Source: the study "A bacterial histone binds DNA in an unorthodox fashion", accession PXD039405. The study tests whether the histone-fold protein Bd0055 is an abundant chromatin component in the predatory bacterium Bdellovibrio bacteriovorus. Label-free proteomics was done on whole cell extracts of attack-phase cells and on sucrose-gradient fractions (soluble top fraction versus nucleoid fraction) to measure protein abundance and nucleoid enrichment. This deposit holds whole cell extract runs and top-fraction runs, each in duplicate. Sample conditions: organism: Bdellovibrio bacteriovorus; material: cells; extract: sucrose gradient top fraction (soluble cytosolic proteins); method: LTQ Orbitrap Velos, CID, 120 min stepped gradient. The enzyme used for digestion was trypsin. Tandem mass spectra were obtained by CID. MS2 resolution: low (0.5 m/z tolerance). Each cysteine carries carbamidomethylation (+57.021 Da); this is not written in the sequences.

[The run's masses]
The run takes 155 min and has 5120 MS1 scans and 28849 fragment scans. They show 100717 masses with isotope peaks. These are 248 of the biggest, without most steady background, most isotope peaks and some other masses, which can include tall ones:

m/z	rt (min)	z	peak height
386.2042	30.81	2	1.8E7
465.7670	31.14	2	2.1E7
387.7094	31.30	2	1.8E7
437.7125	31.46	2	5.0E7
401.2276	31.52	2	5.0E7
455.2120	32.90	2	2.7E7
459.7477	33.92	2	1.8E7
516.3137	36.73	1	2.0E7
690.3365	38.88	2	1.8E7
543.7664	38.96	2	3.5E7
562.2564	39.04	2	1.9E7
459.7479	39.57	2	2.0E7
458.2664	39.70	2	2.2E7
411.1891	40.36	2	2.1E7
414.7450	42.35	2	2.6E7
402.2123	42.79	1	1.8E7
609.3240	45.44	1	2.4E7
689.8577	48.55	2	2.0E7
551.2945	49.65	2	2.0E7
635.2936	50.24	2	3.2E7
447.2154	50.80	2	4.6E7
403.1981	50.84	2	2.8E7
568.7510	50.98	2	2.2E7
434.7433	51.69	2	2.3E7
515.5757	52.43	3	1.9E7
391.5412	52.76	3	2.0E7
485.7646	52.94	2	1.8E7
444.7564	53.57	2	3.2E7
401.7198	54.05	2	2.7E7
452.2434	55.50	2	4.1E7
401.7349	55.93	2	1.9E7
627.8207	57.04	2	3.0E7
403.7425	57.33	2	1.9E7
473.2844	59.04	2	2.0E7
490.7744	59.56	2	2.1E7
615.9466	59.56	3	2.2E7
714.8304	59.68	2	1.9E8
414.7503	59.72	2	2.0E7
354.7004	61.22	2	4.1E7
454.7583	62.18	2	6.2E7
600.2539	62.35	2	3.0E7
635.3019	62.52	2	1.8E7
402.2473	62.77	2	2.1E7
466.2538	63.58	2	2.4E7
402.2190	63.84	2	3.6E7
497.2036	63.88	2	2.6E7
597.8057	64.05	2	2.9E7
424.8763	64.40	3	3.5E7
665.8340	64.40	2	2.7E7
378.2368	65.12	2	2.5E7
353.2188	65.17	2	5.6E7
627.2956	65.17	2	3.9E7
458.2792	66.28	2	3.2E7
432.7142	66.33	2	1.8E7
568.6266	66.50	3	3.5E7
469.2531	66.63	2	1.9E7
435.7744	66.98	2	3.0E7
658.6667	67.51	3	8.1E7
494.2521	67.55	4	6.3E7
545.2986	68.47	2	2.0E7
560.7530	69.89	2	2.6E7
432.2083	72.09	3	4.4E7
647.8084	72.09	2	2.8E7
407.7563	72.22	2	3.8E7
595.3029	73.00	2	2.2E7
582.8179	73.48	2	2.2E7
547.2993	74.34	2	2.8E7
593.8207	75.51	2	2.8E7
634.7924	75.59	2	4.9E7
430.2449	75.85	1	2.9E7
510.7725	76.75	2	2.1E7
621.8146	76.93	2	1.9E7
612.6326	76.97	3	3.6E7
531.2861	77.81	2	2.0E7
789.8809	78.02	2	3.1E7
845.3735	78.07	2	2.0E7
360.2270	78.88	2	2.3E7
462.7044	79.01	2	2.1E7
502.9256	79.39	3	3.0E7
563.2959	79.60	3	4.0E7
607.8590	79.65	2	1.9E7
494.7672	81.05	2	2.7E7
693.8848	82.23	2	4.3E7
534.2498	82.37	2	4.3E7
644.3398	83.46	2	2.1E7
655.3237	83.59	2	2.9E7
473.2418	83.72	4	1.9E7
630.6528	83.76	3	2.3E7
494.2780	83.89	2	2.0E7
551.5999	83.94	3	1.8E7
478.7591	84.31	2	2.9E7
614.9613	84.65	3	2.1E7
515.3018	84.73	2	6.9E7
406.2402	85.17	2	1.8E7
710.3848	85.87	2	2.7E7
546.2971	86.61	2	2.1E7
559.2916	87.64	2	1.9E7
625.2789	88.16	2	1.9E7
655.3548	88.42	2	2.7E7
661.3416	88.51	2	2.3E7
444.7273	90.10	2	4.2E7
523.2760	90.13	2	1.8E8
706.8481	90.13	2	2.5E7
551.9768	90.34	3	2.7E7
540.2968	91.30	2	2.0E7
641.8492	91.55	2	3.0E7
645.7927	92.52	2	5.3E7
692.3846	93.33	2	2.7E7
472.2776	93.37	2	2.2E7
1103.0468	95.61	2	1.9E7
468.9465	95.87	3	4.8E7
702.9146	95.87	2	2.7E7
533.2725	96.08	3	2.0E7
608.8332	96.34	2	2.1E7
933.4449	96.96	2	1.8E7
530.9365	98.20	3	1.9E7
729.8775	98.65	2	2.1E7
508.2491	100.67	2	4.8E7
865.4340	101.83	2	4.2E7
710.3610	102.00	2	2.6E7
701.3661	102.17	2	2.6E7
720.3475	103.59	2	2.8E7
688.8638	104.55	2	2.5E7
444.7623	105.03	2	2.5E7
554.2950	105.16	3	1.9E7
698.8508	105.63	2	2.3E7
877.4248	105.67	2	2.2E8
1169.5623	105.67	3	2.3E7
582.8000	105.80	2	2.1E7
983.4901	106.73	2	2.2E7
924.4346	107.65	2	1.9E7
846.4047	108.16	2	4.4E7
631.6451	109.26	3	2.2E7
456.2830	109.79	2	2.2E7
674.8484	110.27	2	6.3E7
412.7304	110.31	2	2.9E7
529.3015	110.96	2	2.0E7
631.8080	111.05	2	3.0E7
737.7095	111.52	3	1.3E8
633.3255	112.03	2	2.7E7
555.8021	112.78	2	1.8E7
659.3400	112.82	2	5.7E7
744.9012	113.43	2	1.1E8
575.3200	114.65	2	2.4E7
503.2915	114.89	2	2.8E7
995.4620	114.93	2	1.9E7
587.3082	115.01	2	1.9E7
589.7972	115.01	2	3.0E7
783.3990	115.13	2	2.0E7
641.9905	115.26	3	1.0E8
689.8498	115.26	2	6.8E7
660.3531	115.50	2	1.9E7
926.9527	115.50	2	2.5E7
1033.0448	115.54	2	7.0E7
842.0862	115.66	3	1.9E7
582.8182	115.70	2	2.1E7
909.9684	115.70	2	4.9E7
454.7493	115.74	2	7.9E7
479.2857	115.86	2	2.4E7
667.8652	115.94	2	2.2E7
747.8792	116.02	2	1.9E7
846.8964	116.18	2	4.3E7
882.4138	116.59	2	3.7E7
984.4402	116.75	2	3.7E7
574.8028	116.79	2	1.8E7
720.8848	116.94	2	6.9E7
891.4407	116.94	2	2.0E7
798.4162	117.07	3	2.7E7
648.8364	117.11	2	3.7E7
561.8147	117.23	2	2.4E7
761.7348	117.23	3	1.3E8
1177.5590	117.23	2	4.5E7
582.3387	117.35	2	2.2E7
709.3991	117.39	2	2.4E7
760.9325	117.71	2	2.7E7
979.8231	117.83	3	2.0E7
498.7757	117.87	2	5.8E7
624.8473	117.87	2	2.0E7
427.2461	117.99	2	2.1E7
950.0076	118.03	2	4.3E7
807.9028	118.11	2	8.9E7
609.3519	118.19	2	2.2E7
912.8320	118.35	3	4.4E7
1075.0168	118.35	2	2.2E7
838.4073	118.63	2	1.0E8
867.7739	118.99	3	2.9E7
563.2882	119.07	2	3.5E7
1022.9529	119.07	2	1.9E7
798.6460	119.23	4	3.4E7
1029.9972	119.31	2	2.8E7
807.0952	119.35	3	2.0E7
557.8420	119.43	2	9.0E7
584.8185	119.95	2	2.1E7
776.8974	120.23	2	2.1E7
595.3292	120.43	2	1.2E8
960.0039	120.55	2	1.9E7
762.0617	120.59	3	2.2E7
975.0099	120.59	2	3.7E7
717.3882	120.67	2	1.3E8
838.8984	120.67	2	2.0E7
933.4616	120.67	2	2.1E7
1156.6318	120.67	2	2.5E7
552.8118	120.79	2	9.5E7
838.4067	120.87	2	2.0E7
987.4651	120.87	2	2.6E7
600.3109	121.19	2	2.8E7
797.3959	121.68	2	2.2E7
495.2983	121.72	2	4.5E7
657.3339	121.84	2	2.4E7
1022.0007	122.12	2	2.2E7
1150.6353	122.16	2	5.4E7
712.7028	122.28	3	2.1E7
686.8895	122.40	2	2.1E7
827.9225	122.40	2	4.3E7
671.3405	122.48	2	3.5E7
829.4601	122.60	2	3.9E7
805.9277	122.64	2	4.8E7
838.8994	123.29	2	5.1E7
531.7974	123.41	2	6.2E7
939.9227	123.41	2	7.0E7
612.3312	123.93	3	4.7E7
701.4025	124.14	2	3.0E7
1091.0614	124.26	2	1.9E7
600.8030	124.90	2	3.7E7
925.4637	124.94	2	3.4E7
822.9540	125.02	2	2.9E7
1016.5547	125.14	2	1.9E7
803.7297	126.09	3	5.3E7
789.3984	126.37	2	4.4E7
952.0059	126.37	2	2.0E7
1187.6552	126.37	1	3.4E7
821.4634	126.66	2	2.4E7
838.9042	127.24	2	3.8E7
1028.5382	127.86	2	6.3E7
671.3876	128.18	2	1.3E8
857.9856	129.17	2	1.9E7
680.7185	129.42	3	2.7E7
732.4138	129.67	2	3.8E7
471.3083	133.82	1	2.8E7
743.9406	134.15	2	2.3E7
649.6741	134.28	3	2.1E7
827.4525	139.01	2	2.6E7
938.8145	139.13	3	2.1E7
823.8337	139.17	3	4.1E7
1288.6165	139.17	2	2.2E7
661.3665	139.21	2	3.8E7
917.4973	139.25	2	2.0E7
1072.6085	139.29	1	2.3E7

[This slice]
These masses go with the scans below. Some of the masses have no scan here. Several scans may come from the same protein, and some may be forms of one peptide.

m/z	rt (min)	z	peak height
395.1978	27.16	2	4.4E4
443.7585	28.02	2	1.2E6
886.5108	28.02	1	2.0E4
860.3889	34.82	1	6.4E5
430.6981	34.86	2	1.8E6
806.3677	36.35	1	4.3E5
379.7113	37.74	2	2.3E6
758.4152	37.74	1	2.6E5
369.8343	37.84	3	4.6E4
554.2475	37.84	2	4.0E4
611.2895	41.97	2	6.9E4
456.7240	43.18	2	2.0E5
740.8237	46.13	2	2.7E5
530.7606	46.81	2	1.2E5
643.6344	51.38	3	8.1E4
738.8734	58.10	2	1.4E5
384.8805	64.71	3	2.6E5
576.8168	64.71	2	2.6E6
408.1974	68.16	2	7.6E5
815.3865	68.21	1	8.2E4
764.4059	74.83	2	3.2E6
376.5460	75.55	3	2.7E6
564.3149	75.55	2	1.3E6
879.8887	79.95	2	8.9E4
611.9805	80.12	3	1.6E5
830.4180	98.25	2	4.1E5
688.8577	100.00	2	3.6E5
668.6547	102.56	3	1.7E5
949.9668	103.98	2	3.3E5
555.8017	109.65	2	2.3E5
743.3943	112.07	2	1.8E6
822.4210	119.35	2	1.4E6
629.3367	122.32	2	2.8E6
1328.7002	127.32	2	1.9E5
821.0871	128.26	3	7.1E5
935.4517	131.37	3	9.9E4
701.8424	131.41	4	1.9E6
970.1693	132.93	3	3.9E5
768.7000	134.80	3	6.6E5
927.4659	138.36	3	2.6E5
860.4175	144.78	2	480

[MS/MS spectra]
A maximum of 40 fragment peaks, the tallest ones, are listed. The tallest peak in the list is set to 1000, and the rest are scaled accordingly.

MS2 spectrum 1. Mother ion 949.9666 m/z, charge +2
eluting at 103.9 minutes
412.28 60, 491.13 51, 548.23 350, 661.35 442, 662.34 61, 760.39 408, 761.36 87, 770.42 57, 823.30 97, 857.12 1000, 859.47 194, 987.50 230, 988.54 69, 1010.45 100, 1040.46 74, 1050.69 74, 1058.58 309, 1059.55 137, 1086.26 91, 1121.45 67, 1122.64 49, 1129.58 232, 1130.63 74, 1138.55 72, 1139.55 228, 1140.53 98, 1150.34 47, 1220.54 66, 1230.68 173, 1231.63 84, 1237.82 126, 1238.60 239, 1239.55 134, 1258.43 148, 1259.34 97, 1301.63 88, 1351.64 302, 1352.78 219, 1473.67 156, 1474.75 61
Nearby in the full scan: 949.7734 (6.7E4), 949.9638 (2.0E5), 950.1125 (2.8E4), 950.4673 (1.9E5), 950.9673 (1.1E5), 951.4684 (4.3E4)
Shortlist:
#1 DAPAAGDATAAQVVLGNDSR | 99%
Source protein: Cell wall surface anchor family protein (Bd2582, Q6MK32)
What each peak is: {"y4": 491.13, "y5 +G": 548.23, "y6 +L": 661.35, "y7 +V": 760.39, "y8 +V": 859.47, "y9 +Q": 987.50, "y10 +A": 1058.58, "y11 +A": 1129.58, "y12 +T": 1230.68, "y13 +A": 1301.63, "y15 +GD": 1473.67, "y18^2 +PAA": 857.12, "b9": 770.42, "b12 +AAQ": 1040.46, "b13 +V": 1139.55, "b14 +V": 1238.60, "b15 +L": 1351.64, "b10-H2O": 823.30, "b13-H2O": 1121.45, "b14-H2O": 1220.54, "y6 iso1": 662.34, "y7 iso1": 761.36, "y9 iso1": 988.54, "y10 iso1": 1059.55, "y11 iso1": 1130.63, "b13 iso1": 1140.53, "y12 iso1": 1231.63, "b14 iso1": 1239.55, "b15 iso1": 1352.78, "y15 iso1": 1474.75}

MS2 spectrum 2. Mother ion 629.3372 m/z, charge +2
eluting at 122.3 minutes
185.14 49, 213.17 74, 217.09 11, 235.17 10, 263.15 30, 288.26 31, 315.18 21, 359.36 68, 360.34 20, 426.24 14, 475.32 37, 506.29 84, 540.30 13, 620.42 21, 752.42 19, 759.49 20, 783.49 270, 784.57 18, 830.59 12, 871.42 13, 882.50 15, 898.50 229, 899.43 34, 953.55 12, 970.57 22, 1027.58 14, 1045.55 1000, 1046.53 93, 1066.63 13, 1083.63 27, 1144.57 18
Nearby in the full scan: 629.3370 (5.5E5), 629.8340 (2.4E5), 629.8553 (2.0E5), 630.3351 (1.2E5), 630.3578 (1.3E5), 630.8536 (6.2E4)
Shortlist:
#1 LVFDYNFAIR | 99%
Source protein: 5'-nucleotidase (Bd3551, Q6MHJ1)
What each peak is: {"y2 +IR": 288.26, "y3 +A": 359.36, "y4 +F": 506.29, "y6 +YN": 783.49, "y7 +D": 898.50, "y8 +F": 1045.55, "b2 +LV": 213.17, "b4 +FD": 475.32, "b6 +YN": 752.42, "b8 +FA": 970.57, "b9 +I": 1083.63, "y8-H2O": 1027.58, "b7-NH3": 882.50, "b9-NH3": 1066.63, "a2": 185.14, "y6 iso1": 784.57, "y8 iso1": 1046.53}

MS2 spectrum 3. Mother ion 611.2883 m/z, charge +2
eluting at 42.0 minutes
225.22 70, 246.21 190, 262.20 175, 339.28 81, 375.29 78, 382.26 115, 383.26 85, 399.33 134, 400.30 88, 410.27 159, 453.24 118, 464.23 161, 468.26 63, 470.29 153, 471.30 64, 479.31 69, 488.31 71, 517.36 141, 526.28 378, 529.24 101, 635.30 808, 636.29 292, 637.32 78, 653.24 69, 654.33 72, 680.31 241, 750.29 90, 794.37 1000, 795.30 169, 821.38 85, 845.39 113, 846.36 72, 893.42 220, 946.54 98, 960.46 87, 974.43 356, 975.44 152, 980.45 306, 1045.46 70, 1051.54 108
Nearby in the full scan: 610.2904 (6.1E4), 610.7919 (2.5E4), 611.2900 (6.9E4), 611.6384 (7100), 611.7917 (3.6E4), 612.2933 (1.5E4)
Shortlist:
#1 GLASVNESSDSR | 99%
Source protein: Cell wall surface anchor family protein (Bd2582, Q6MK32)
What each peak is: {"y2 +SR": 262.20, "y4 +SD": 464.23, "y6 +ES": 680.31, "y7 +N": 794.37, "y8 +V": 893.42, "y9 +S": 980.45, "y10 +A": 1051.54, "y10^2": 526.28, "b9": 845.39, "b10 +D": 960.46, "y10-H2O^2": 517.36, "b3-NH3": 225.22, "b5-H2O": 410.27, "b7-H2O": 653.24, "b7-NH3": 654.33, "y7 iso1": 795.30, "b9 iso1": 846.36}

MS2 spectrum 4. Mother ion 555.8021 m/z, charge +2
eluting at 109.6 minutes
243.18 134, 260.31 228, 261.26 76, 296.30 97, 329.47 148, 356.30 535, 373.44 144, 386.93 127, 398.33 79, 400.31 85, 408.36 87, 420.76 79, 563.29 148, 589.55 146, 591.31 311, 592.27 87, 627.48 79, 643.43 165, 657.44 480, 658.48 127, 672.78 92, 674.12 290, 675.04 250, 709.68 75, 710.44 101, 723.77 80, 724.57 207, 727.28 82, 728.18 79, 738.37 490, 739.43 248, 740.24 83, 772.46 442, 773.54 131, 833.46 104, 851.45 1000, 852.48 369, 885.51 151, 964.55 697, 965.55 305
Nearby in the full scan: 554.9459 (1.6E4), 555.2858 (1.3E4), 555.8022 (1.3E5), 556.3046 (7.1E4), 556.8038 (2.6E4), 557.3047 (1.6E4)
Shortlist:
#1 [Gln->pyro-Glu]-QNLDHFIIK | 99%
Source protein: 5'-nucleotidase (Bd3551, Q6MHJ1)
What each peak is: {"y2 +IK": 260.31, "y3 +I": 373.44, "y5 +HF": 657.44, "y5^2": 329.47, "y6 +D": 772.46, "y6^2": 386.93, "y7 +L": 885.51, "b5": 591.31, "b5^2": 296.30, "b6 +F": 738.37, "b7 +I": 851.45, "b8 +I": 964.55, "y2-NH3": 243.18, "y3-NH3": 356.30, "b7-H2O": 833.46, "a5": 563.29, "b5 iso1": 592.27, "y5 iso1": 658.48, "b6 iso1": 739.43, "y6 iso1": 773.54, "b7 iso1": 852.48, "b8 iso1": 965.55}

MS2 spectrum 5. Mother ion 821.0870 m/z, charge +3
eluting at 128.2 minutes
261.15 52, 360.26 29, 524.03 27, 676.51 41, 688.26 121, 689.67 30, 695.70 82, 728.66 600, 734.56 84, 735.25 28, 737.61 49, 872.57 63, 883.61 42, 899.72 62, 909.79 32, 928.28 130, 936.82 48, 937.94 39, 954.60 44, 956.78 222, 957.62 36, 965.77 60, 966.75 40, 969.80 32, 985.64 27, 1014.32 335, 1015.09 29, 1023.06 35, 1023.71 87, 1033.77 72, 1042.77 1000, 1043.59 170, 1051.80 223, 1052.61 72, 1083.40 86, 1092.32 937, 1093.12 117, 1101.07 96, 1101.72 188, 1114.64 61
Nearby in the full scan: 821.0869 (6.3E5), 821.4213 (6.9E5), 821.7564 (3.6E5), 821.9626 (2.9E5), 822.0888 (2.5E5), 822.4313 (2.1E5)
Shortlist: unassigned

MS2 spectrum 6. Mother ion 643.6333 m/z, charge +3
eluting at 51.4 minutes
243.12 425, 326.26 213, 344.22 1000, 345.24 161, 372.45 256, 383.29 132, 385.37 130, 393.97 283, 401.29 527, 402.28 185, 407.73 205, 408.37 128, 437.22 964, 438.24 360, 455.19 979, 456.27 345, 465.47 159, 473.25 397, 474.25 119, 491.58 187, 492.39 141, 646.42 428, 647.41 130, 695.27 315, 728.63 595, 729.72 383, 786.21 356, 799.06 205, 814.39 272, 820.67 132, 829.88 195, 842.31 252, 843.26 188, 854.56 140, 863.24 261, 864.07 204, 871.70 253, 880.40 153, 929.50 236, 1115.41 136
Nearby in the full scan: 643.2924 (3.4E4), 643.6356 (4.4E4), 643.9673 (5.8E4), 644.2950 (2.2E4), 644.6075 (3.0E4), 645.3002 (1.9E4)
Shortlist:
#1 YLRVNPADGTM[Oxidation]TNM[Oxidation]EGK | 95%
Source protein: 5'-nucleotidase (Bd3551, Q6MHJ1)
What each peak is: {"y6": 695.27, "y7 +M[Oxidation]": 842.31, "y10 +DGT": 1115.41, "b5": 646.42, "b6^2 +P": 372.45, "b7 +A": 814.39, "b7^2": 407.73, "b8 +D": 929.50, "b8^2": 465.47, "b14^2": 799.06, "b15^2 +E": 863.24, "b15-H2O^2": 854.56, "b5 iso1": 647.41}

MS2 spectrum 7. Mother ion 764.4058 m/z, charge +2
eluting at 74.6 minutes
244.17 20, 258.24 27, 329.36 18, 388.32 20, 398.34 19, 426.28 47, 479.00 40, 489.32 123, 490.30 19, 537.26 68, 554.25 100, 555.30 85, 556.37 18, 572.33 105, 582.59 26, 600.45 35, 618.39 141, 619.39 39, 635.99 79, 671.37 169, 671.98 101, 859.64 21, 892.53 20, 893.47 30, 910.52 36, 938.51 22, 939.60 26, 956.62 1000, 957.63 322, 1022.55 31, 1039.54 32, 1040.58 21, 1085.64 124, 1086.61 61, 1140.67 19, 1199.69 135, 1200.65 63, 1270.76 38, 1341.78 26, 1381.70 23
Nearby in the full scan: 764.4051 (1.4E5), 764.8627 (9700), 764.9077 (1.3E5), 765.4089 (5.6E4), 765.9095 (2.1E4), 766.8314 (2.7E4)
Shortlist:
#1 SVAANEPQIETLQK | 99%
Source protein: 5'-nucleotidase (Bd3551, Q6MHJ1)
What each peak is: {"y3 +LQK": 388.32, "y4 +T": 489.32, "y5 +E": 618.39, "y7 +QI": 859.64, "y8 +P": 956.62, "y8^2": 479.00, "y9 +E": 1085.64, "y10 +N": 1199.69, "y11 +A": 1270.76, "y11^2": 635.99, "y12 +A": 1341.78, "y12^2": 671.37, "b6": 572.33, "b9 +PQI": 910.52, "b10 +E": 1039.54, "b11 +T": 1140.67, "b13 +LQ": 1381.70, "y8-H2O": 938.51, "y8-NH3": 939.60, "b5-NH3": 426.28, "b6-H2O": 554.25, "b9-H2O": 892.53, "b9-NH3": 893.47, "b10-NH3": 1022.55, "y4 iso1": 490.30, "y5 iso1": 619.39, "y8 iso1": 957.63, "b10 iso1": 1040.58, "y9 iso1": 1086.61, "y10 iso1": 1200.65}

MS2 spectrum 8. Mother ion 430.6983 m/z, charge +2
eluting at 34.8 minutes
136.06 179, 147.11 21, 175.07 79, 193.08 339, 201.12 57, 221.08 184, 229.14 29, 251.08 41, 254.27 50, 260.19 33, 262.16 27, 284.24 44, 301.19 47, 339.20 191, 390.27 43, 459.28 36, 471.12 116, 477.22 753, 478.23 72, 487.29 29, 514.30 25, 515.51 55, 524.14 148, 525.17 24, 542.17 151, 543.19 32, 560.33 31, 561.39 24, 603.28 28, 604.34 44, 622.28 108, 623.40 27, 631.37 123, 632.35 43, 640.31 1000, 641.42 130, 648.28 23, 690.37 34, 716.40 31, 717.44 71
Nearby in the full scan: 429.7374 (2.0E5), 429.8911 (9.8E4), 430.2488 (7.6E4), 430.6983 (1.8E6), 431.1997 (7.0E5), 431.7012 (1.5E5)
Shortlist:
#1 GYYSAGSR | 99%
Source protein: Large ribosomal subunit protein bL20 (rplT, Q6MMK3)
What each peak is: {"y1 +R": 175.07, "y2 +S": 262.16, "y4 +AG": 390.27, "y5 +S": 477.22, "y6 +Y": 640.31, "b2 +GY": 221.08, "b4 +YS": 471.12, "b5 +A": 542.17, "y3-H2O": 301.19, "y5-H2O": 459.28, "y6-H2O": 622.28, "b5-H2O": 524.14, "a2": 193.08, "immonium Y": 136.06, "y5 iso1": 478.23, "b5-H2O iso1": 525.17, "b5 iso1": 543.19, "y6-H2O iso1": 623.40, "y6 iso1": 641.42}

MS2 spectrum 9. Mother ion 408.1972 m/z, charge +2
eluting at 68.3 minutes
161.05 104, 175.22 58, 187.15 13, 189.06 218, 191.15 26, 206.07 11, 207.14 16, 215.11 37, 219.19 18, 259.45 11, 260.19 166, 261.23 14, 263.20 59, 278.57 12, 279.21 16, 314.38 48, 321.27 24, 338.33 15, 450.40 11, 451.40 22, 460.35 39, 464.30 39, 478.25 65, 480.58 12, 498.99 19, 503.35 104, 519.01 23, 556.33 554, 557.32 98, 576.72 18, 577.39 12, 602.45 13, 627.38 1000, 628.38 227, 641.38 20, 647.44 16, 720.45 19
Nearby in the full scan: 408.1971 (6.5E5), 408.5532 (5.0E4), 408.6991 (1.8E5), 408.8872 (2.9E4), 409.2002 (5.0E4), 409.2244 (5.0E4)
Shortlist:
#1 GMAFAYR | 98%
Source protein: Large ribosomal subunit protein bL20 (rplT, Q6MMK3)
What each peak is: {"y1 +R": 175.22, "y4 +FAY": 556.33, "y5 +A": 627.38, "y5^2": 314.38, "b2 +GM": 189.06, "b3 +A": 260.19, "b5 +FA": 478.25, "b6 +Y": 641.38, "y2-NH3": 321.27, "b5-H2O": 460.35, "a2": 161.05, "y4 iso1": 557.32, "y5 iso1": 628.38}

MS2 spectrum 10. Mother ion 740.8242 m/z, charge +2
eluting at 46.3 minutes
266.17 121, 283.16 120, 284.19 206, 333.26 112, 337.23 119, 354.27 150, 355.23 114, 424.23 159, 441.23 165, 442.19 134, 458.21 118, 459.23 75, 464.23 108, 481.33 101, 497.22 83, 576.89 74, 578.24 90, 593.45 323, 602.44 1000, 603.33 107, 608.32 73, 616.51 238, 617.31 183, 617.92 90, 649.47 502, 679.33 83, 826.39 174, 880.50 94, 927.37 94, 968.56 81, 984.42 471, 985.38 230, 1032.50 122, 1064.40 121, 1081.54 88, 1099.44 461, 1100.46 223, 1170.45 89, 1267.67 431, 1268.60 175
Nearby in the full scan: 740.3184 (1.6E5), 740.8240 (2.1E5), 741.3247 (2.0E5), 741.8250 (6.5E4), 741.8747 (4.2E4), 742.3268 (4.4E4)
Shortlist:
#1 VNPADGTM[Oxidation]TNMEGK | 99%
Source protein: 5'-nucleotidase (Bd3551, Q6MHJ1)
What each peak is: {"y3 +EGK": 333.26, "y4 +M": 464.23, "y5 +N": 578.24, "y6 +T": 679.33, "y7 +M[Oxidation]": 826.39, "y8 +T": 927.37, "y9 +G": 984.42, "y10 +D": 1099.44, "y11 +A": 1170.45, "y12 +P": 1267.67, "b5": 497.22, "y10-H2O": 1081.54, "y11-H2O^2": 576.89, "a3": 283.16, "a4": 354.27, "y9 iso1": 985.38, "y10 iso1": 1100.46, "y12 iso1": 1268.60}

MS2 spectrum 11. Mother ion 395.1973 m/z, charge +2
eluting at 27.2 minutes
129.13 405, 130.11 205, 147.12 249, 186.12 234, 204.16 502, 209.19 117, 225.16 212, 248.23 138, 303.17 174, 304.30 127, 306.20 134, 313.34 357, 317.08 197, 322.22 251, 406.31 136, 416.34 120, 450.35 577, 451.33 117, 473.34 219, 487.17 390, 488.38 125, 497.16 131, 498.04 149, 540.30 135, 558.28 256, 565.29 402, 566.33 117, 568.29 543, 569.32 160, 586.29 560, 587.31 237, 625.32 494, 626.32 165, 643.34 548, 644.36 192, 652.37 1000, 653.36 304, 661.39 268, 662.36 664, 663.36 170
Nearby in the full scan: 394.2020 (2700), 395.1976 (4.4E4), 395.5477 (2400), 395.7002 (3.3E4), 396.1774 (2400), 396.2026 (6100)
Shortlist:
#1 HSDFVGK | 99%
Source protein: Ribosomal protein uS12 methylthiotransferase RimO (rimO, Q6MGT1)
What each peak is: {"y1 +K": 147.12, "y2 +G": 204.16, "y3 +V": 303.17, "y4 +F": 450.35, "y5 +D": 565.29, "y6 +S": 652.37, "b2 +HS": 225.16, "b4 +DF": 487.17, "b5 +V": 586.29, "b6 +G": 643.34, "y1-H2O": 129.13, "y2-H2O": 186.12, "b5-H2O": 568.29, "b6-H2O": 625.32, "a5": 558.28, "b3-H2O or b6^2": 322.22, "y4 iso1": 451.33, "y5 iso1": 566.33, "b5-H2O iso1": 569.32, "b5 iso1": 587.31, "b6-H2O iso1": 626.32, "b6 iso1": 644.36, "y6 iso1": 653.36}

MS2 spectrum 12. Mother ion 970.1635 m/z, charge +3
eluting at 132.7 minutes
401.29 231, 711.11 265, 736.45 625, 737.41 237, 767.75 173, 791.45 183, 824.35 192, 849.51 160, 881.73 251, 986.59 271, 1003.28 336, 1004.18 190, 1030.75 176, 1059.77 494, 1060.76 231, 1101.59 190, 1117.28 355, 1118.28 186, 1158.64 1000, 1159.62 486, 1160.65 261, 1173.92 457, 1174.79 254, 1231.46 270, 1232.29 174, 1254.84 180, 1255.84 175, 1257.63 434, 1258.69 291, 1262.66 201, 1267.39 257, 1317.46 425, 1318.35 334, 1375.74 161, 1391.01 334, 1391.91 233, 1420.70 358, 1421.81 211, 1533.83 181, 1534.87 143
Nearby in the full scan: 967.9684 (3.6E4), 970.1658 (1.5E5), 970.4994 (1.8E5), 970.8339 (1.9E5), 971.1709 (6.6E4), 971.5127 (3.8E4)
Shortlist:
#1 KFTADLDLAGDDILYVGDHIYGDILR | 99%
Source protein: 5'-nucleotidase (Bd3551, Q6MHJ1)
What each peak is: {"y3 +ILR": 401.29, "y6 +YGD": 736.45, "y7 +I": 849.51, "y8 +H": 986.59, "y9 +D": 1101.59, "y10 +G": 1158.64, "y11 +V": 1257.63, "y12 +Y": 1420.70, "y12^2": 711.11, "y13 +L": 1533.83, "y13^2": 767.75, "y14^2 +I": 824.35, "y15^2 +D": 881.73, "y18^2 +AGD": 1003.28, "y19^2 +L": 1059.77, "y20^2 +D": 1117.28, "y21^2 +L": 1173.92, "y22^2 +D": 1231.46, "y24^2 +TA": 1317.46, "y25^2 +F": 1391.01, "b7": 791.45, "b12": 1262.66, "b13 +I": 1375.74, "b19^2": 1030.75, "b23^2": 1254.84, "y6 iso1": 737.41, "y10 iso1": 1159.62, "y11 iso1": 1258.69, "y12 iso1": 1421.81, "y13 iso1": 1534.87}

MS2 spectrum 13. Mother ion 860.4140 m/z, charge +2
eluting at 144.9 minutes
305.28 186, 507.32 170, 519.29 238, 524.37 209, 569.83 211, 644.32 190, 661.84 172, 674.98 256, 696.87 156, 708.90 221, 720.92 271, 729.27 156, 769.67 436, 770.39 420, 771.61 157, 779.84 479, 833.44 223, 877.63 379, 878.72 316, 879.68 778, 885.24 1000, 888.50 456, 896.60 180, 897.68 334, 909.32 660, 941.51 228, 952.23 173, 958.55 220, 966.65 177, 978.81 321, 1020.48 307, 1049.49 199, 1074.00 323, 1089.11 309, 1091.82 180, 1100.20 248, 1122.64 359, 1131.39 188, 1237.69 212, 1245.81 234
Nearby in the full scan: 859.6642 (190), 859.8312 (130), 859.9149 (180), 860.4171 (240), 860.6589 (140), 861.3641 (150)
Shortlist: not identified

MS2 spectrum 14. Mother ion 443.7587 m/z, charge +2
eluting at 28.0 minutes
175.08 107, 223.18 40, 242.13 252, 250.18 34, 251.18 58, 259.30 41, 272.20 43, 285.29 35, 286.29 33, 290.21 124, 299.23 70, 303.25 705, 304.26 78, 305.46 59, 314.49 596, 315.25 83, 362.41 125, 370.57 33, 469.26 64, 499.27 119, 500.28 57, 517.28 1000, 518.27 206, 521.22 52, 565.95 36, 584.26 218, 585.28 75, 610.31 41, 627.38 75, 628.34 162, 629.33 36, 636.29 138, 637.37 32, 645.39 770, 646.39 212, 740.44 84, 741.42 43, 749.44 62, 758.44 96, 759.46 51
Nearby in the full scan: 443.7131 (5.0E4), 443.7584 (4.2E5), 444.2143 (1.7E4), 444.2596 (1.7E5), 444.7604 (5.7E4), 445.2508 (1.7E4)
Shortlist:
#1 AGIQVDRK | 99%
Source protein: Large ribosomal subunit protein bL20 (rplT, Q6MMK3)
What each peak is: {"y2 +RK": 303.25, "y4 +VD": 517.28, "y4^2": 259.30, "y5 +Q": 645.39, "y6 +I": 758.44, "b3 +AGI": 242.13, "b5 +QV": 469.26, "b6 +D": 584.26, "b7 +R": 740.44, "y2-H2O": 285.29, "y4-H2O": 499.27, "y5-H2O": 627.38, "y5-NH3": 628.34, "y4 iso1": 518.27, "b6 iso1": 585.28, "y5-NH3 iso1": 629.33, "y5 iso1": 646.39, "y6 iso1": 759.46}

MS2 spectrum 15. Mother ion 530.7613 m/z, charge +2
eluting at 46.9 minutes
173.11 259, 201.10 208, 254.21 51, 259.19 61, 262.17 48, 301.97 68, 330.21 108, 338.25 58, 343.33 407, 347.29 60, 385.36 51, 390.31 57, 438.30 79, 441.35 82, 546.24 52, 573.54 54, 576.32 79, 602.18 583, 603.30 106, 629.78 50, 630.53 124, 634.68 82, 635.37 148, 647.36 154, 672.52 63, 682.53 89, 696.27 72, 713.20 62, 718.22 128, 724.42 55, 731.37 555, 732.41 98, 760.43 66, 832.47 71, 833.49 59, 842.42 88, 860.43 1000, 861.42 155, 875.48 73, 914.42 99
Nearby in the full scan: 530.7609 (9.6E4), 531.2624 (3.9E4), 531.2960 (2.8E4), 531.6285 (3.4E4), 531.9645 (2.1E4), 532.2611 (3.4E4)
Shortlist:
#1 SLEESGDPVK | 99%
Source protein: RNA helicase (Bd1370, Q6MN90)
What each peak is: {"y3 +PVK": 343.33, "y6 +SGD": 602.18, "y7 +E": 731.37, "y8 +E": 860.43, "b2 +SL": 201.10, "b3 +E": 330.21, "b5 +ES": 546.24, "b6 +G": 603.30, "b7 +D": 718.22, "b9 +PV": 914.42, "y8-H2O": 842.42, "a2": 173.11, "b4-H2O or y4-NH3": 441.35, "y7 iso1": 732.41, "y8 iso1": 861.42}

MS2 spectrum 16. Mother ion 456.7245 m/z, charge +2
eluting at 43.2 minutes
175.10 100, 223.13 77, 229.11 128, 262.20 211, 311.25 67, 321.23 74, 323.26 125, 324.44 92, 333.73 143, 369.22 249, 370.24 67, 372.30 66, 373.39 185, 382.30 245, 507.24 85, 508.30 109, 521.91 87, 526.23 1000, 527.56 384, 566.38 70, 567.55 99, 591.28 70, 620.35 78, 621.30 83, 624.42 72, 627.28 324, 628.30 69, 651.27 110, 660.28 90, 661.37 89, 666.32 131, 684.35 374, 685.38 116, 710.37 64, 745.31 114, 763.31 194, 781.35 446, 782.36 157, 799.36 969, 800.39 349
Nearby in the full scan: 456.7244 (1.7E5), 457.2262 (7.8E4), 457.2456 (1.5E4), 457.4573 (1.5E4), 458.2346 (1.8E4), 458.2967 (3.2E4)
Shortlist:
#1 LN[Deamidated]GTTYSR | 99%
Source protein: Large ribosomal subunit protein bL20 (rplT, Q6MMK3)
What each peak is: {"y1 +R": 175.10, "y2 +S": 262.20, "y4 +TY": 526.23, "y5 +T": 627.28, "y6 +G": 684.35, "y7 +N[Deamidated]": 799.36, "b2 +LN[Deamidated]": 229.11, "b6": 651.27, "y6-H2O": 666.32, "b4-H2O": 369.22, "a7": 710.37, "y5 iso1": 628.30, "y6 iso1": 685.38, "y7 iso1": 800.39}

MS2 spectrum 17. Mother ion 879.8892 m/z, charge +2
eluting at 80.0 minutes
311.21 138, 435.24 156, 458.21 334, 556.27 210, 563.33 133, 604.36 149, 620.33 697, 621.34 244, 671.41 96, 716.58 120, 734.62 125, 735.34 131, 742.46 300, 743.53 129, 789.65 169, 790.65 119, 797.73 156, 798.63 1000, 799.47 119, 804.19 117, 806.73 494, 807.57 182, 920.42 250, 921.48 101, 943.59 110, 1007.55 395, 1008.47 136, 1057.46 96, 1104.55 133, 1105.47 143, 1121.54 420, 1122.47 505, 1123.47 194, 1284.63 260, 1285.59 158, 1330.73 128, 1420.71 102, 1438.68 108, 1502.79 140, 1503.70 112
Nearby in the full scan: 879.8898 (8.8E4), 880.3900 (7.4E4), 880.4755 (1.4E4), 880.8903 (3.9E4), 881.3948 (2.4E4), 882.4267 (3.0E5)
Shortlist:
#1 QQAM[Oxidation]YNSNWGQLM[Oxidation]R | 99%
Source protein: 5'-nucleotidase (Bd3551, Q6MHJ1)
What each peak is: {"y3 +LM[Oxidation]R": 435.24, "y4 +Q": 563.33, "y5 +G": 620.33, "y7 +NW": 920.42, "y8 +S": 1007.55, "y9 +N": 1121.54, "y10 +Y": 1284.63, "y11^2 +M[Oxidation]": 716.58, "y12 +A": 1502.79, "y9-NH3": 1104.55, "b3-NH3": 311.21, "b4-NH3": 458.21, "b6-NH3": 735.34, "b9-NH3": 1122.47, "b12-NH3": 1420.71, "y7 iso1": 921.48, "y8 iso1": 1008.47, "b9-NH3 iso1": 1123.47, "y10 iso1": 1285.59, "y12 iso1": 1503.70}

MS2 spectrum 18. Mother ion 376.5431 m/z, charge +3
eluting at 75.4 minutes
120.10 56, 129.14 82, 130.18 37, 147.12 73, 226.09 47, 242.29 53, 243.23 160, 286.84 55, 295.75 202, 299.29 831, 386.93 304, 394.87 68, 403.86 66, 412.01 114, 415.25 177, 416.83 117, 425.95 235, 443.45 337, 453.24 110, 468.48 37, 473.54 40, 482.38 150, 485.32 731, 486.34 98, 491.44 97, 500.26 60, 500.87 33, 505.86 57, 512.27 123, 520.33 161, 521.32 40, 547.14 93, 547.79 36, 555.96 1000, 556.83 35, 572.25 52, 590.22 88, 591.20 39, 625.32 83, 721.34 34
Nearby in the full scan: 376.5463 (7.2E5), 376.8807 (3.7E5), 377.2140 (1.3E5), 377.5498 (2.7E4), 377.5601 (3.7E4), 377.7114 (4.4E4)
Shortlist:
#1 QNLDHFIIK | 90%
Source protein: 5'-nucleotidase (Bd3551, Q6MHJ1)
What each peak is: {"y1 +K": 147.12, "y4 +FII": 520.33, "y6^2 +DH": 386.93, "y7^2 +L": 443.45, "y8^2 +N": 500.26, "y1-H2O": 129.14, "b2-NH3": 226.09, "b4-H2O": 453.24, "b5-H2O": 590.22, "b5-H2O^2": 295.75, "b7-H2O^2": 425.95, "b8-H2O^2": 482.38, "b2 or y2-NH3": 243.23, "b8^2 or y8-H2O^2": 491.44, "immonium F": 120.10, "y4 iso1": 521.32, "b5-H2O iso1": 591.20}

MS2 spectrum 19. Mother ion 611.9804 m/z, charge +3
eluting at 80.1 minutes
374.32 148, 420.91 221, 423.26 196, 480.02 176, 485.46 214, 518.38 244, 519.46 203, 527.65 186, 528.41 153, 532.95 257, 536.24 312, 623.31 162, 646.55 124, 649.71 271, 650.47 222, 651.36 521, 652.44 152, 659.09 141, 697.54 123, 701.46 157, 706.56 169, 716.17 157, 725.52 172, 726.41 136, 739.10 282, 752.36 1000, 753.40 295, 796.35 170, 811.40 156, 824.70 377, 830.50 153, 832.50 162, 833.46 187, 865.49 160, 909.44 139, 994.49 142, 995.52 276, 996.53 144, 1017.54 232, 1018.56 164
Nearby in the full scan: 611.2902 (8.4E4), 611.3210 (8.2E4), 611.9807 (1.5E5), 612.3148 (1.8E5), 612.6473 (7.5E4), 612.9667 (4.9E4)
Shortlist:
#1 KKEPLEDELTDIM[Oxidation]TR | 70%
#2 KKEPLEDELTDLM[Oxidation]TR | 30%
Leucine and isoleucine cannot be told apart here.
Source protein: 5'-nucleotidase (Bd3551, Q6MHJ1)
What each peak is, assuming the first: {"y3 +M[Oxidation]TR": 423.26, "y4 +I": 536.24, "y5 +D": 651.36, "y6 +T": 752.36, "y7 +L": 865.49, "y8 +E": 994.49, "b6": 725.52, "b7^2 +D": 420.91, "b8^2 +E": 485.46, "b12^2": 706.56, "b14^2 +M[Oxidation]T": 830.50, "b9-H2O^2": 532.95, "b12-H2O^2 or a6": 697.54, "y5 iso1": 652.44, "y6 iso1": 753.40}

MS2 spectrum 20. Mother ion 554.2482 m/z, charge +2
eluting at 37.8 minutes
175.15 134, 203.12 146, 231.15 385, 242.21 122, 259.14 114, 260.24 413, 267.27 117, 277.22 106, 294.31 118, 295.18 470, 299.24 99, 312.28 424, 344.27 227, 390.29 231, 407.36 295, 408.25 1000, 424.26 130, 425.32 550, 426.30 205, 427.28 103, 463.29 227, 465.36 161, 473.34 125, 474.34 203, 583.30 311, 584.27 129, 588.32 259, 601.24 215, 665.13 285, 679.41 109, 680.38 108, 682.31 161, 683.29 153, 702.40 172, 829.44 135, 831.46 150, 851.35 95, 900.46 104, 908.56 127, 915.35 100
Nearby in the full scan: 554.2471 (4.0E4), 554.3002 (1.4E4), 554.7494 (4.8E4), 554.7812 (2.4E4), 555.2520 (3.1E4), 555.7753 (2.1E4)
Shortlist:
#1 EM[Oxidation]ENYLHR | 99%
Source protein: RNA helicase (Bd1370, Q6MN90)
What each peak is: {"y1 +R": 175.15, "y2 +H": 312.28, "y3 +L": 425.32, "y4 +Y": 588.32, "y5 +N": 702.40, "y6 +E": 831.46, "b2 +EM[Oxidation]": 277.22, "y2-H2O": 294.31, "y3-NH3": 408.25, "b2-H2O": 259.14, "b7-H2O": 915.35, "y3-H2O or y6-H2O^2": 407.36, "y3 iso1": 426.30}

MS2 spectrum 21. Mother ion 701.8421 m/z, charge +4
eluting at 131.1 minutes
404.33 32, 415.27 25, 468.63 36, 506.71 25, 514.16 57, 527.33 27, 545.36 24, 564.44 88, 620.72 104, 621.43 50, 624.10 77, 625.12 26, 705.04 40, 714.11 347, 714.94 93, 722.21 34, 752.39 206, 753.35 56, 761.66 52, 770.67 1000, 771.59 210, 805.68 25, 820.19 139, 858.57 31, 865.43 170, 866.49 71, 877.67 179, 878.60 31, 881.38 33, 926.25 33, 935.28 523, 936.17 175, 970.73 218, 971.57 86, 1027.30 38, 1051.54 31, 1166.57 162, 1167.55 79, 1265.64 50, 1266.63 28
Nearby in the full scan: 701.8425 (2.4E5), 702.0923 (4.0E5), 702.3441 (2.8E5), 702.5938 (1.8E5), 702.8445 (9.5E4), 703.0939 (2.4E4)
Shortlist:
#1 YPEYAQIADDVLDALDEAHRDGSLK | 99%
Source protein: 5'-nucleotidase (Bd3551, Q6MHJ1)
What each peak is: {"y4": 404.33, "y9^2": 506.71, "y10^2 +D": 564.44, "y11^2 +L": 620.72, "y13^2 +DA": 714.11, "y14^2 +L": 770.67, "y15^2 +V": 820.19, "y16^2 +D": 877.67, "y17^2 +D": 935.28, "y18^2 +A": 970.73, "y19^2 +I": 1027.30, "b6": 752.39, "b7 +I": 865.43, "b9 +AD": 1051.54, "b10 +D": 1166.57, "b11 +V": 1265.64, "y13-H2O^2": 705.04, "b6 iso1": 753.35, "b10 iso1": 1167.55, "b11 iso1": 1266.63}

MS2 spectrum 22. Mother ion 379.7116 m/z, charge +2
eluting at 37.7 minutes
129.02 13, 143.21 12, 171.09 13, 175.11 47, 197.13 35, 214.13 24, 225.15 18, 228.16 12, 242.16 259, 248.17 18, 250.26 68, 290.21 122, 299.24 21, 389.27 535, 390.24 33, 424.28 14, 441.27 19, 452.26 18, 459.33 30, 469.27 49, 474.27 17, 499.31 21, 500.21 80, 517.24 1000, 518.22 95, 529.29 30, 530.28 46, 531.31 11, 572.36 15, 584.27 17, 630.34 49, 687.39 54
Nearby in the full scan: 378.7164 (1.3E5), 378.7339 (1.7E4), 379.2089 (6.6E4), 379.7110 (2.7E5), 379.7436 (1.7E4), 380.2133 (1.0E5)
Against scan 14, this peptide measures about 128.09 Da lighter. Shared peaks include that scan's b3, b5 and b6. Shifted by that mass: scan 14's y2 to 175.11 (y1 here), y4 to 389.27 (y3 here), y5 to 517.24 (y4 here), y6 to 630.34 (y5 here).
Shortlist:
#1 AGIQVDR | 99%
Source protein: Large ribosomal subunit protein bL20 (rplT, Q6MMK3)
What each peak is: {"y1 +R": 175.11, "y2 +D": 290.21, "y3 +V": 389.27, "y4 +Q": 517.24, "y5 +I": 630.34, "y6 +G": 687.39, "b3 +AGI": 242.16, "b5 +QV": 469.27, "b6 +D": 584.27, "y4-H2O": 499.31, "y4-NH3": 500.21, "y4-H2O^2": 250.26, "a3": 214.13, "y3 iso1": 390.24, "y4 iso1": 518.22}

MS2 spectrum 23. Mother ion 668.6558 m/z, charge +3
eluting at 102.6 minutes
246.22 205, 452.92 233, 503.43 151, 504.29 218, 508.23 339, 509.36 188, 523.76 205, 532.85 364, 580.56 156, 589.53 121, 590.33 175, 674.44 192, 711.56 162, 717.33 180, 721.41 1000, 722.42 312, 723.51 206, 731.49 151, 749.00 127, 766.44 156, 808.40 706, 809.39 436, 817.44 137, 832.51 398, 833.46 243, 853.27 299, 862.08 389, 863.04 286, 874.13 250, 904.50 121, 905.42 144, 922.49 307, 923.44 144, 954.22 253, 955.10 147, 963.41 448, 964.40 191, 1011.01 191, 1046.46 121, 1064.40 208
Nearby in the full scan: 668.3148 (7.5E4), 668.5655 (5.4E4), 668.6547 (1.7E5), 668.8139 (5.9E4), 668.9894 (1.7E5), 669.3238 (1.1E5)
Shortlist:
#1 EQLNHIDMTNSGGVFDVK | 90%
Source protein: Cell wall surface anchor family protein (Bd2582, Q6MK32)
What each peak is: {"y2 +VK": 246.22, "y4 +FD": 508.23, "y7 +GGV": 721.41, "y8 +S": 808.40, "y9 +N": 922.49, "y15^2": 817.44, "y16^2 +L": 874.13, "b14^2": 749.00, "y9-H2O": 904.50, "y9-NH3": 905.42, "y9-H2O^2": 452.92, "y10-H2O^2": 503.43, "b6-H2O": 717.33, "b7-H2O": 832.51, "b8-H2O": 963.41, "b9-H2O^2": 532.85, "y7 iso1": 722.42, "y8 iso1": 809.39, "b7-H2O iso1": 833.46, "y9 iso1": 923.44}

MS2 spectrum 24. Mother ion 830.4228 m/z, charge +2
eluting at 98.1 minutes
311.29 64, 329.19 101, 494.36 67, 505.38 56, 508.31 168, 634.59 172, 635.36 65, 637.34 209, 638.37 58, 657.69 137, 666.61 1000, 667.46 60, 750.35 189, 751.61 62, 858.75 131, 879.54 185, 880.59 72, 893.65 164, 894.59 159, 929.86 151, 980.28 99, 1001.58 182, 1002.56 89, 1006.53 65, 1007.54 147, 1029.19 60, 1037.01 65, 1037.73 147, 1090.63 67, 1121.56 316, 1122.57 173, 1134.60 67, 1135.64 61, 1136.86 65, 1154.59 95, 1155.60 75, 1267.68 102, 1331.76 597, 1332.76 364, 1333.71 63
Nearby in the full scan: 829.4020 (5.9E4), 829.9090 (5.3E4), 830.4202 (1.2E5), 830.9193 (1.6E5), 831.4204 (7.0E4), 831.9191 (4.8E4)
Shortlist:
#1 QAEPINQEIETLM[Oxidation]K | 99%
Source protein: 5'-nucleotidase (Bd3551, Q6MHJ1)
What each peak is: {"y4": 508.31, "y5 +E": 637.34, "y6 +I": 750.35, "y7 +E": 879.54, "y8 +Q": 1007.54, "y9 +N": 1121.56, "y11 +PI": 1331.76, "y11^2": 666.61, "b3 +QAE": 329.19, "b3-H2O": 311.29, "b9-NH3": 1006.53, "b10-H2O": 1134.60, "y5 iso1": 638.37, "y7 iso1": 880.59, "y9 iso1": 1122.57, "y11 iso1": 1332.76}

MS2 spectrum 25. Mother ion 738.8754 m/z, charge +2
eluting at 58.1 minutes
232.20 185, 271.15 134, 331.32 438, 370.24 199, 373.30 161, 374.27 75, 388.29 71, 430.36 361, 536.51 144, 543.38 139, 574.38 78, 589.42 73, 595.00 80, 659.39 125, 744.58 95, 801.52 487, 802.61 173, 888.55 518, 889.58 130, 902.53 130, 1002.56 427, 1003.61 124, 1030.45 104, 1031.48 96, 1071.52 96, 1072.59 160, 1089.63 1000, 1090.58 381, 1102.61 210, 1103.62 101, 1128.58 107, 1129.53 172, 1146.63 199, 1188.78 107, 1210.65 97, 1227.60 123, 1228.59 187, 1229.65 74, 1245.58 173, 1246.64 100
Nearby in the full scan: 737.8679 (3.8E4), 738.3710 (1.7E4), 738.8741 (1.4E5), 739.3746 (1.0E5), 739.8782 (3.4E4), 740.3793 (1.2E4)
Shortlist:
#1 SNSVSNSGNSLVVGR | 99%
Source protein: Cell wall surface anchor family protein (Bd2582, Q6MK32)
What each peak is: {"y2 +GR": 232.20, "y3 +V": 331.32, "y4 +V": 430.36, "y5 +L": 543.38, "y7 +NS": 744.58, "y8 +G": 801.52, "y9 +S": 888.55, "y10 +N": 1002.56, "y11 +S": 1089.63, "y12 +V": 1188.78, "y12^2": 595.00, "b4": 388.29, "b6 +SN": 589.42, "b12": 1146.63, "b13 +V": 1245.58, "y11-H2O": 1071.52, "y11-NH3": 1072.59, "y11-H2O^2": 536.51, "b3-H2O": 271.15, "b4-H2O": 370.24, "b7-NH3": 659.39, "b11-NH3": 1030.45, "b12-H2O": 1128.58, "b12-NH3": 1129.53, "b13-H2O": 1227.60, "b13-NH3": 1228.59, "y8 iso1": 802.61, "y9 iso1": 889.58, "y10 iso1": 1003.61, "y11 iso1": 1090.58, "b13-NH3 iso1": 1229.65, "b13 iso1": 1246.64}

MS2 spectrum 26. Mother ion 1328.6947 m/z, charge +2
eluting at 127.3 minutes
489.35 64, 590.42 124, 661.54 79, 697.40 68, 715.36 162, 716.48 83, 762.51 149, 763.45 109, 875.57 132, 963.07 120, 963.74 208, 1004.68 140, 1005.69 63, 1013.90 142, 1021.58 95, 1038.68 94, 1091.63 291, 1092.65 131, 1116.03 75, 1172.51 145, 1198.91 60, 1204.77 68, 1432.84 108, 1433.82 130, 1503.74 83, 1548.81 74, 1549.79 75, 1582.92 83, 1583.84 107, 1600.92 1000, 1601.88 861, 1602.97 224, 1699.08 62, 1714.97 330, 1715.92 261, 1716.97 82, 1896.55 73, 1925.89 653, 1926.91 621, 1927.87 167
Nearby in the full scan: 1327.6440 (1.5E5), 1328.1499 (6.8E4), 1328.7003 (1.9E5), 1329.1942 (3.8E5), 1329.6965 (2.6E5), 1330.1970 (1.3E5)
Shortlist:
#1 QNALGFTPLNPANNLSELTATAATAR | 99%
Source protein: Cell wall surface anchor family protein (Bd2582, Q6MK32)
What each peak is: {"y5": 489.35, "y6 +T": 590.42, "y7 +A": 661.54, "y8 +T": 762.51, "y9 +L": 875.57, "y10 +E": 1004.68, "y11 +S": 1091.63, "y12 +L": 1204.77, "y14 +NN": 1432.84, "y15 +A": 1503.74, "y16 +P": 1600.92, "y17 +N": 1714.97, "y19^2 +PL": 963.07, "y20^2 +T": 1013.90, "y22^2 +GF": 1116.03, "y23^2 +L": 1172.51, "y16-H2O": 1582.92, "y16-NH3": 1583.84, "y24-H2O^2": 1198.91, "b7-NH3": 715.36, "b10-H2O": 1038.68, "b15-NH3": 1548.81, "b7-NH3 iso1": 716.48, "y10 iso1": 1005.69, "y11 iso1": 1092.65, "b15-NH3 iso1": 1549.79, "y16 iso1": 1601.88, "y17 iso1": 1715.92}

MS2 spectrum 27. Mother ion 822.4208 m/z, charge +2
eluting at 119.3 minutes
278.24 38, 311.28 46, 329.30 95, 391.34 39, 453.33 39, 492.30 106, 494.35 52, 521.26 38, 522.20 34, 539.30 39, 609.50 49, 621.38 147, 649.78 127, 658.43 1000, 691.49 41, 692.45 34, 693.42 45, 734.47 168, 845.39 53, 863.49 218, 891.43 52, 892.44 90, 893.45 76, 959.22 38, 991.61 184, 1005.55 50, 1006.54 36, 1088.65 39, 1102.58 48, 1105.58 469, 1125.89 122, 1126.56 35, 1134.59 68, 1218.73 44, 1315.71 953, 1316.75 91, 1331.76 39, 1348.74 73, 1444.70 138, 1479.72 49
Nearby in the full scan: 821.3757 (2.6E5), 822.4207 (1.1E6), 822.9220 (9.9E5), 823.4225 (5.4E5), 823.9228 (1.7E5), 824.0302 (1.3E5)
Compared with scan 24, the neutral mass is about 16.00 Da lighter. The peaks in common include scan 24's b3. Shifted by that mass: scan 24's y4 to 492.30, y5 to 621.38, y6 to 734.47, y7 to 863.49, y8 to 991.61.
Shortlist:
#1 QAEPINQEIETLMK | 99%
Source protein: 5'-nucleotidase (Bd3551, Q6MHJ1)
What each peak is: {"y2 +MK": 278.24, "y3 +L": 391.34, "y4 +T": 492.30, "y5 +E": 621.38, "y6 +I": 734.47, "y7 +E": 863.49, "y8 +Q": 991.61, "y9 +N": 1105.58, "y10 +I": 1218.73, "y11 +P": 1315.71, "y11^2": 658.43, "y12 +E": 1444.70, "b3 +QAE": 329.30, "b5 +PI": 539.30, "y7-H2O": 845.39, "y9-NH3": 1088.65, "b3-H2O": 311.28, "b5-H2O": 521.26, "b8-H2O": 892.44, "b9-H2O": 1005.55, "b10-H2O": 1134.59, "b12-H2O": 1348.74, "b13-H2O": 1479.72, "y11 iso1": 1316.75}

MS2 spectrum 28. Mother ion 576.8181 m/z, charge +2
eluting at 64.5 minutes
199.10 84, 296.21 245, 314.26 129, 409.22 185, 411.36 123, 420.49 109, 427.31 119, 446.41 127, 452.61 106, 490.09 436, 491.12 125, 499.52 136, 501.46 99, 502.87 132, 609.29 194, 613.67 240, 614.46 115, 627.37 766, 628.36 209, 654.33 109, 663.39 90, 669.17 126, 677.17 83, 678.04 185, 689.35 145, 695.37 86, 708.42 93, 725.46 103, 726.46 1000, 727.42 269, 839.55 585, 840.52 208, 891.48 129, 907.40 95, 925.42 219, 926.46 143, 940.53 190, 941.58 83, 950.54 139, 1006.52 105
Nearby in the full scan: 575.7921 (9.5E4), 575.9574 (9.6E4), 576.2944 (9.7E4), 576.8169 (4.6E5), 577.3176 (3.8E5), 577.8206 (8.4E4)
Shortlist:
#1 DPTLVHTLEK | 99%
Source protein: 5'-nucleotidase (Bd3551, Q6MHJ1)
What each peak is: {"y5": 627.37, "y6 +V": 726.46, "y7 +L": 839.55, "y7^2": 420.49, "y8 +T": 940.53, "b4": 427.31, "b6 +VH": 663.39, "b9 +TLE": 1006.52, "y6-H2O": 708.42, "b3-H2O": 296.21, "b4-H2O": 409.22, "b3 or y5^2": 314.26, "y5 iso1": 628.36, "y6 iso1": 727.42, "y7 iso1": 840.52, "y8 iso1": 941.58}

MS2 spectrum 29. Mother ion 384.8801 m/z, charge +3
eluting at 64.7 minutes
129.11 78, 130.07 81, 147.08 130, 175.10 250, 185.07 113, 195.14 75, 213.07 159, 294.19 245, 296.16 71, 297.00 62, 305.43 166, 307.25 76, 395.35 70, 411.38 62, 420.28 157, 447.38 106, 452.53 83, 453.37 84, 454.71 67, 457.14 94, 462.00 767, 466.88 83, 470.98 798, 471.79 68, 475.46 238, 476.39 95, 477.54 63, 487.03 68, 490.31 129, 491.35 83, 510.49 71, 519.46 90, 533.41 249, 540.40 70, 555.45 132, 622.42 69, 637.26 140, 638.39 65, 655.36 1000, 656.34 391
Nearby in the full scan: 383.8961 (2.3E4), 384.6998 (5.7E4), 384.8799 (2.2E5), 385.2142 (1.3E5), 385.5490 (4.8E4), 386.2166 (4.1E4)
Shortlist:
#1 DPTLVHTLEK | 99%
Source protein: 5'-nucleotidase (Bd3551, Q6MHJ1)
What each peak is: {"y1 +K": 147.08, "y4 +TLE": 490.31, "y7^2 +LVH": 420.28, "y8^2 +T": 470.98, "y9^2 +P": 519.46, "b2 +DP": 213.07, "y1-H2O": 129.11, "y1-NH3": 130.07, "y7-H2O^2": 411.38, "y8-H2O^2": 462.00, "b3-H2O": 296.16, "a2": 185.07}

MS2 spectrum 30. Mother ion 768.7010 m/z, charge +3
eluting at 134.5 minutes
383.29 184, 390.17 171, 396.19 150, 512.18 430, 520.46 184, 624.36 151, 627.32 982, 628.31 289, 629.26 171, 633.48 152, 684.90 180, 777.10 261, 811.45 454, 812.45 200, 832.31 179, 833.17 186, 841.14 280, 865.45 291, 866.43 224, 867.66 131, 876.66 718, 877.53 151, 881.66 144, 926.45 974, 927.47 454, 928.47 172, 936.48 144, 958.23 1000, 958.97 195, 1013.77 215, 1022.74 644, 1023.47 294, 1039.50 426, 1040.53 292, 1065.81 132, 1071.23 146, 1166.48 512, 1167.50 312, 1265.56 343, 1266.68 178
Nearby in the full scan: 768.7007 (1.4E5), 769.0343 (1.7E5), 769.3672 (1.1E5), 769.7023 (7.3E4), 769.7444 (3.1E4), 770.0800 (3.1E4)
Relative to scan 21, this peptide measures about 500.26 Da lighter. Shared peaks include scan 21's b7, b10 and b11. Shifted by that mass, divided by the ion's charge: scan 21's y14^2 to 520.46 (y9^2 here), y17^2 to 684.90 (y12^2 here), y19^2 to 777.10 (y14^2 here).
Shortlist:
#1 YPEYAQIADDVLDALDEAHR | 99%
Source protein: 5'-nucleotidase (Bd3551, Q6MHJ1)
What each peak is: {"y3 +AHR": 383.29, "y4 +E": 512.18, "y5 +D": 627.32, "y7 +AL": 811.45, "y8 +D": 926.45, "y9 +L": 1039.50, "y9^2": 520.46, "y12^2 +DDV": 684.90, "y14^2 +IA": 777.10, "y15^2 +Q": 841.14, "y16^2 +A": 876.66, "y17^2 +Y": 958.23, "y18^2 +E": 1022.74, "y19^2 +P": 1071.23, "b3 +YPE": 390.17, "b7": 865.45, "b8 +A": 936.48, "b10 +DD": 1166.48, "b11 +V": 1265.56, "b11^2": 633.48, "b19^2": 1065.81, "a9": 1023.47, "b5 or b11-H2O^2": 624.36, "y5 iso1": 628.31, "y7 iso1": 812.45, "y8 iso1": 927.47, "y9 iso1": 1040.53, "b10 iso1": 1167.50, "b11 iso1": 1266.68}

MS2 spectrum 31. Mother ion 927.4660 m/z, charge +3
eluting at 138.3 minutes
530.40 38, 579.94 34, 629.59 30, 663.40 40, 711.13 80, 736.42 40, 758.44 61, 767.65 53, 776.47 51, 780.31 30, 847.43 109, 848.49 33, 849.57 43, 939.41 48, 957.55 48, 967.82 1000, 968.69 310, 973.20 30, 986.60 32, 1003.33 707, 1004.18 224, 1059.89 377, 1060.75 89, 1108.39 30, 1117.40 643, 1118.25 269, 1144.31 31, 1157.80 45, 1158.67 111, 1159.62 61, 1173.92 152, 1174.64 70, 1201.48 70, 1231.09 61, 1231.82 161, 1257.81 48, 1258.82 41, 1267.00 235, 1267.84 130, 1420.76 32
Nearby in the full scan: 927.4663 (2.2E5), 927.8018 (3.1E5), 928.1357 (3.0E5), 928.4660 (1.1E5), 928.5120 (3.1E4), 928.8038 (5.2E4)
Compared with scan 12, the neutral mass is about 128.09 Da lighter. The peaks in common include that scan's y12, y12^2, y13^2, y18^2, y19^2, y20^2, y21^2 and y22^2. Moved by the same mass: scan 12's b7 to 663.40 (b6 here).
Shortlist:
#1 FTADLDLAGDDILYVGDHIYGDILR | 99%
Source protein: 5'-nucleotidase (Bd3551, Q6MHJ1)
What each peak is: {"y6": 736.42, "y7 +I": 849.57, "y8 +H": 986.60, "y10 +GD": 1158.67, "y10^2": 579.94, "y11 +V": 1257.81, "y11^2": 629.59, "y12 +Y": 1420.76, "y12^2": 711.13, "y13^2 +L": 767.65, "y17^2": 967.82, "y18^2 +A": 1003.33, "y19^2 +L": 1059.89, "y20^2 +D": 1117.40, "y21^2 +L": 1173.92, "y22^2 +D": 1231.09, "y23^2 +A": 1267.00, "b6": 663.40, "b7 +L": 776.47, "b8 +A": 847.43, "b5-H2O": 530.40, "b18-H2O^2": 957.55, "b8 iso1": 848.49, "y10 iso1": 1159.62, "y11 iso1": 1258.82}

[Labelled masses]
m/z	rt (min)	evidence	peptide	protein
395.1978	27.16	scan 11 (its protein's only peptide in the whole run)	HSDFVGK	rimO (rests on one peptide)
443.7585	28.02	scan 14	AGIQVDRK	rplT
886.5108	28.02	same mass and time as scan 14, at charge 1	AGIQVDRK	rplT
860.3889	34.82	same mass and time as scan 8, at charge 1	GYYSAGSR	rplT
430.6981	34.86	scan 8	GYYSAGSR	rplT
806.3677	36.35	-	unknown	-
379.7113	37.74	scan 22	AGIQVDR	rplT
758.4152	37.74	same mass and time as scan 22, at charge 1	AGIQVDR	rplT
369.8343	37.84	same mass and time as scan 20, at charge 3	EM[Oxidation]ENYLHR	RNA helicase (Q6MN90)
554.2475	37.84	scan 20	EM[Oxidation]ENYLHR	RNA helicase (Q6MN90)
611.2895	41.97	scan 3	GLASVNESSDSR	Cell wall surface anchor family protein (Q6MK32)
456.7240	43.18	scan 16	LN[Deamidated]GTTYSR	rplT
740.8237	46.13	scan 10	VNPADGTM[Oxidation]TNMEGK	5'-nucleotidase (Q6MHJ1)
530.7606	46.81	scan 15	SLEESGDPVK	RNA helicase (Q6MN90)
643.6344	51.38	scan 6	YLRVNPADGTM[Oxidation]TNM[Oxidation]EGK	5'-nucleotidase (Q6MHJ1)
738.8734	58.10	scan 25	SNSVSNSGNSLVVGR	Cell wall surface anchor family protein (Q6MK32)
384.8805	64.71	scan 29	DPTLVHTLEK	5'-nucleotidase (Q6MHJ1)
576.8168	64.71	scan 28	DPTLVHTLEK	5'-nucleotidase (Q6MHJ1)
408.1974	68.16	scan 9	GMAFAYR	rplT
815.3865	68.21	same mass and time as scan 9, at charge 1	GMAFAYR	rplT
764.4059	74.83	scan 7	SVAANEPQIETLQK	5'-nucleotidase (Q6MHJ1)
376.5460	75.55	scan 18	QNLDHFIIK	5'-nucleotidase (Q6MHJ1)
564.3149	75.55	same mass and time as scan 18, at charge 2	QNLDHFIIK	5'-nucleotidase (Q6MHJ1)
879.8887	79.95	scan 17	QQAM[Oxidation]YNSNWGQLM[Oxidation]R	5'-nucleotidase (Q6MHJ1)
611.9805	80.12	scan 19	KKEPLEDELTDIM[Oxidation]TR (I or L uncertain)	5'-nucleotidase (Q6MHJ1)
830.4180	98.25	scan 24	QAEPINQEIETLM[Oxidation]K	5'-nucleotidase (Q6MHJ1)
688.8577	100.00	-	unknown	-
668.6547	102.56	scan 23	EQLNHIDMTNSGGVFDVK	Cell wall surface anchor family protein (Q6MK32)
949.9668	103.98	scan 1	DAPAAGDATAAQVVLGNDSR	Cell wall surface anchor family protein (Q6MK32)
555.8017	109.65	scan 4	[Gln->pyro-Glu]-QNLDHFIIK	5'-nucleotidase (Q6MHJ1)
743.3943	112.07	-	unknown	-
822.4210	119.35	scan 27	QAEPINQEIETLMK	5'-nucleotidase (Q6MHJ1)
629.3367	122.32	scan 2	LVFDYNFAIR	5'-nucleotidase (Q6MHJ1)
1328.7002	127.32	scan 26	QNALGFTPLNPANNLSELTATAATAR	Cell wall surface anchor family protein (Q6MK32)
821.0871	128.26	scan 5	unknown	-
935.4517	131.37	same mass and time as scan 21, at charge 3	YPEYAQIADDVLDALDEAHRDGSLK	5'-nucleotidase (Q6MHJ1)
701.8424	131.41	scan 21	YPEYAQIADDVLDALDEAHRDGSLK	5'-nucleotidase (Q6MHJ1)
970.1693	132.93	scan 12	KFTADLDLAGDDILYVGDHIYGDILR	5'-nucleotidase (Q6MHJ1)
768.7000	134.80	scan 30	YPEYAQIADDVLDALDEAHR	5'-nucleotidase (Q6MHJ1)
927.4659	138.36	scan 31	FTADLDLAGDDILYVGDHIYGDILR	5'-nucleotidase (Q6MHJ1)
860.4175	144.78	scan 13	unknown	-

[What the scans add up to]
- Scans 1, 3, 23, 25 and 26: 5 peptides of Cell wall surface anchor family protein (Bd2582, Q6MK32). These scans cover residues 64-81, 451-476, 488-507, 1198-1212 and 1379-1390 of its 1416 residues.
- Scans 2, 4, 6, 7, 10, 12, 17, 18, 19, 21, 24, 27, 28, 29, 30 and 31: 13 peptides of 5'-nucleotidase (Bd3551, Q6MHJ1). These scans cover residues 59-68, 149-173, 178-196, 256-272, 285-310, 335-363, 368-381 and 397-410 of its 457 residues.
- Scans 8, 9, 14, 16 and 22: 5 peptides of Large ribosomal subunit protein bL20 (rplT, Q6MMK3). These scans cover residues 23-30, 42-48, 71-78 and 86-93 of its 115 residues.
- Scans 15 and 20: 2 peptides of RNA helicase (Bd1370, Q6MN90). These scans cover residues 118-127 and 381-388 of its 460 residues.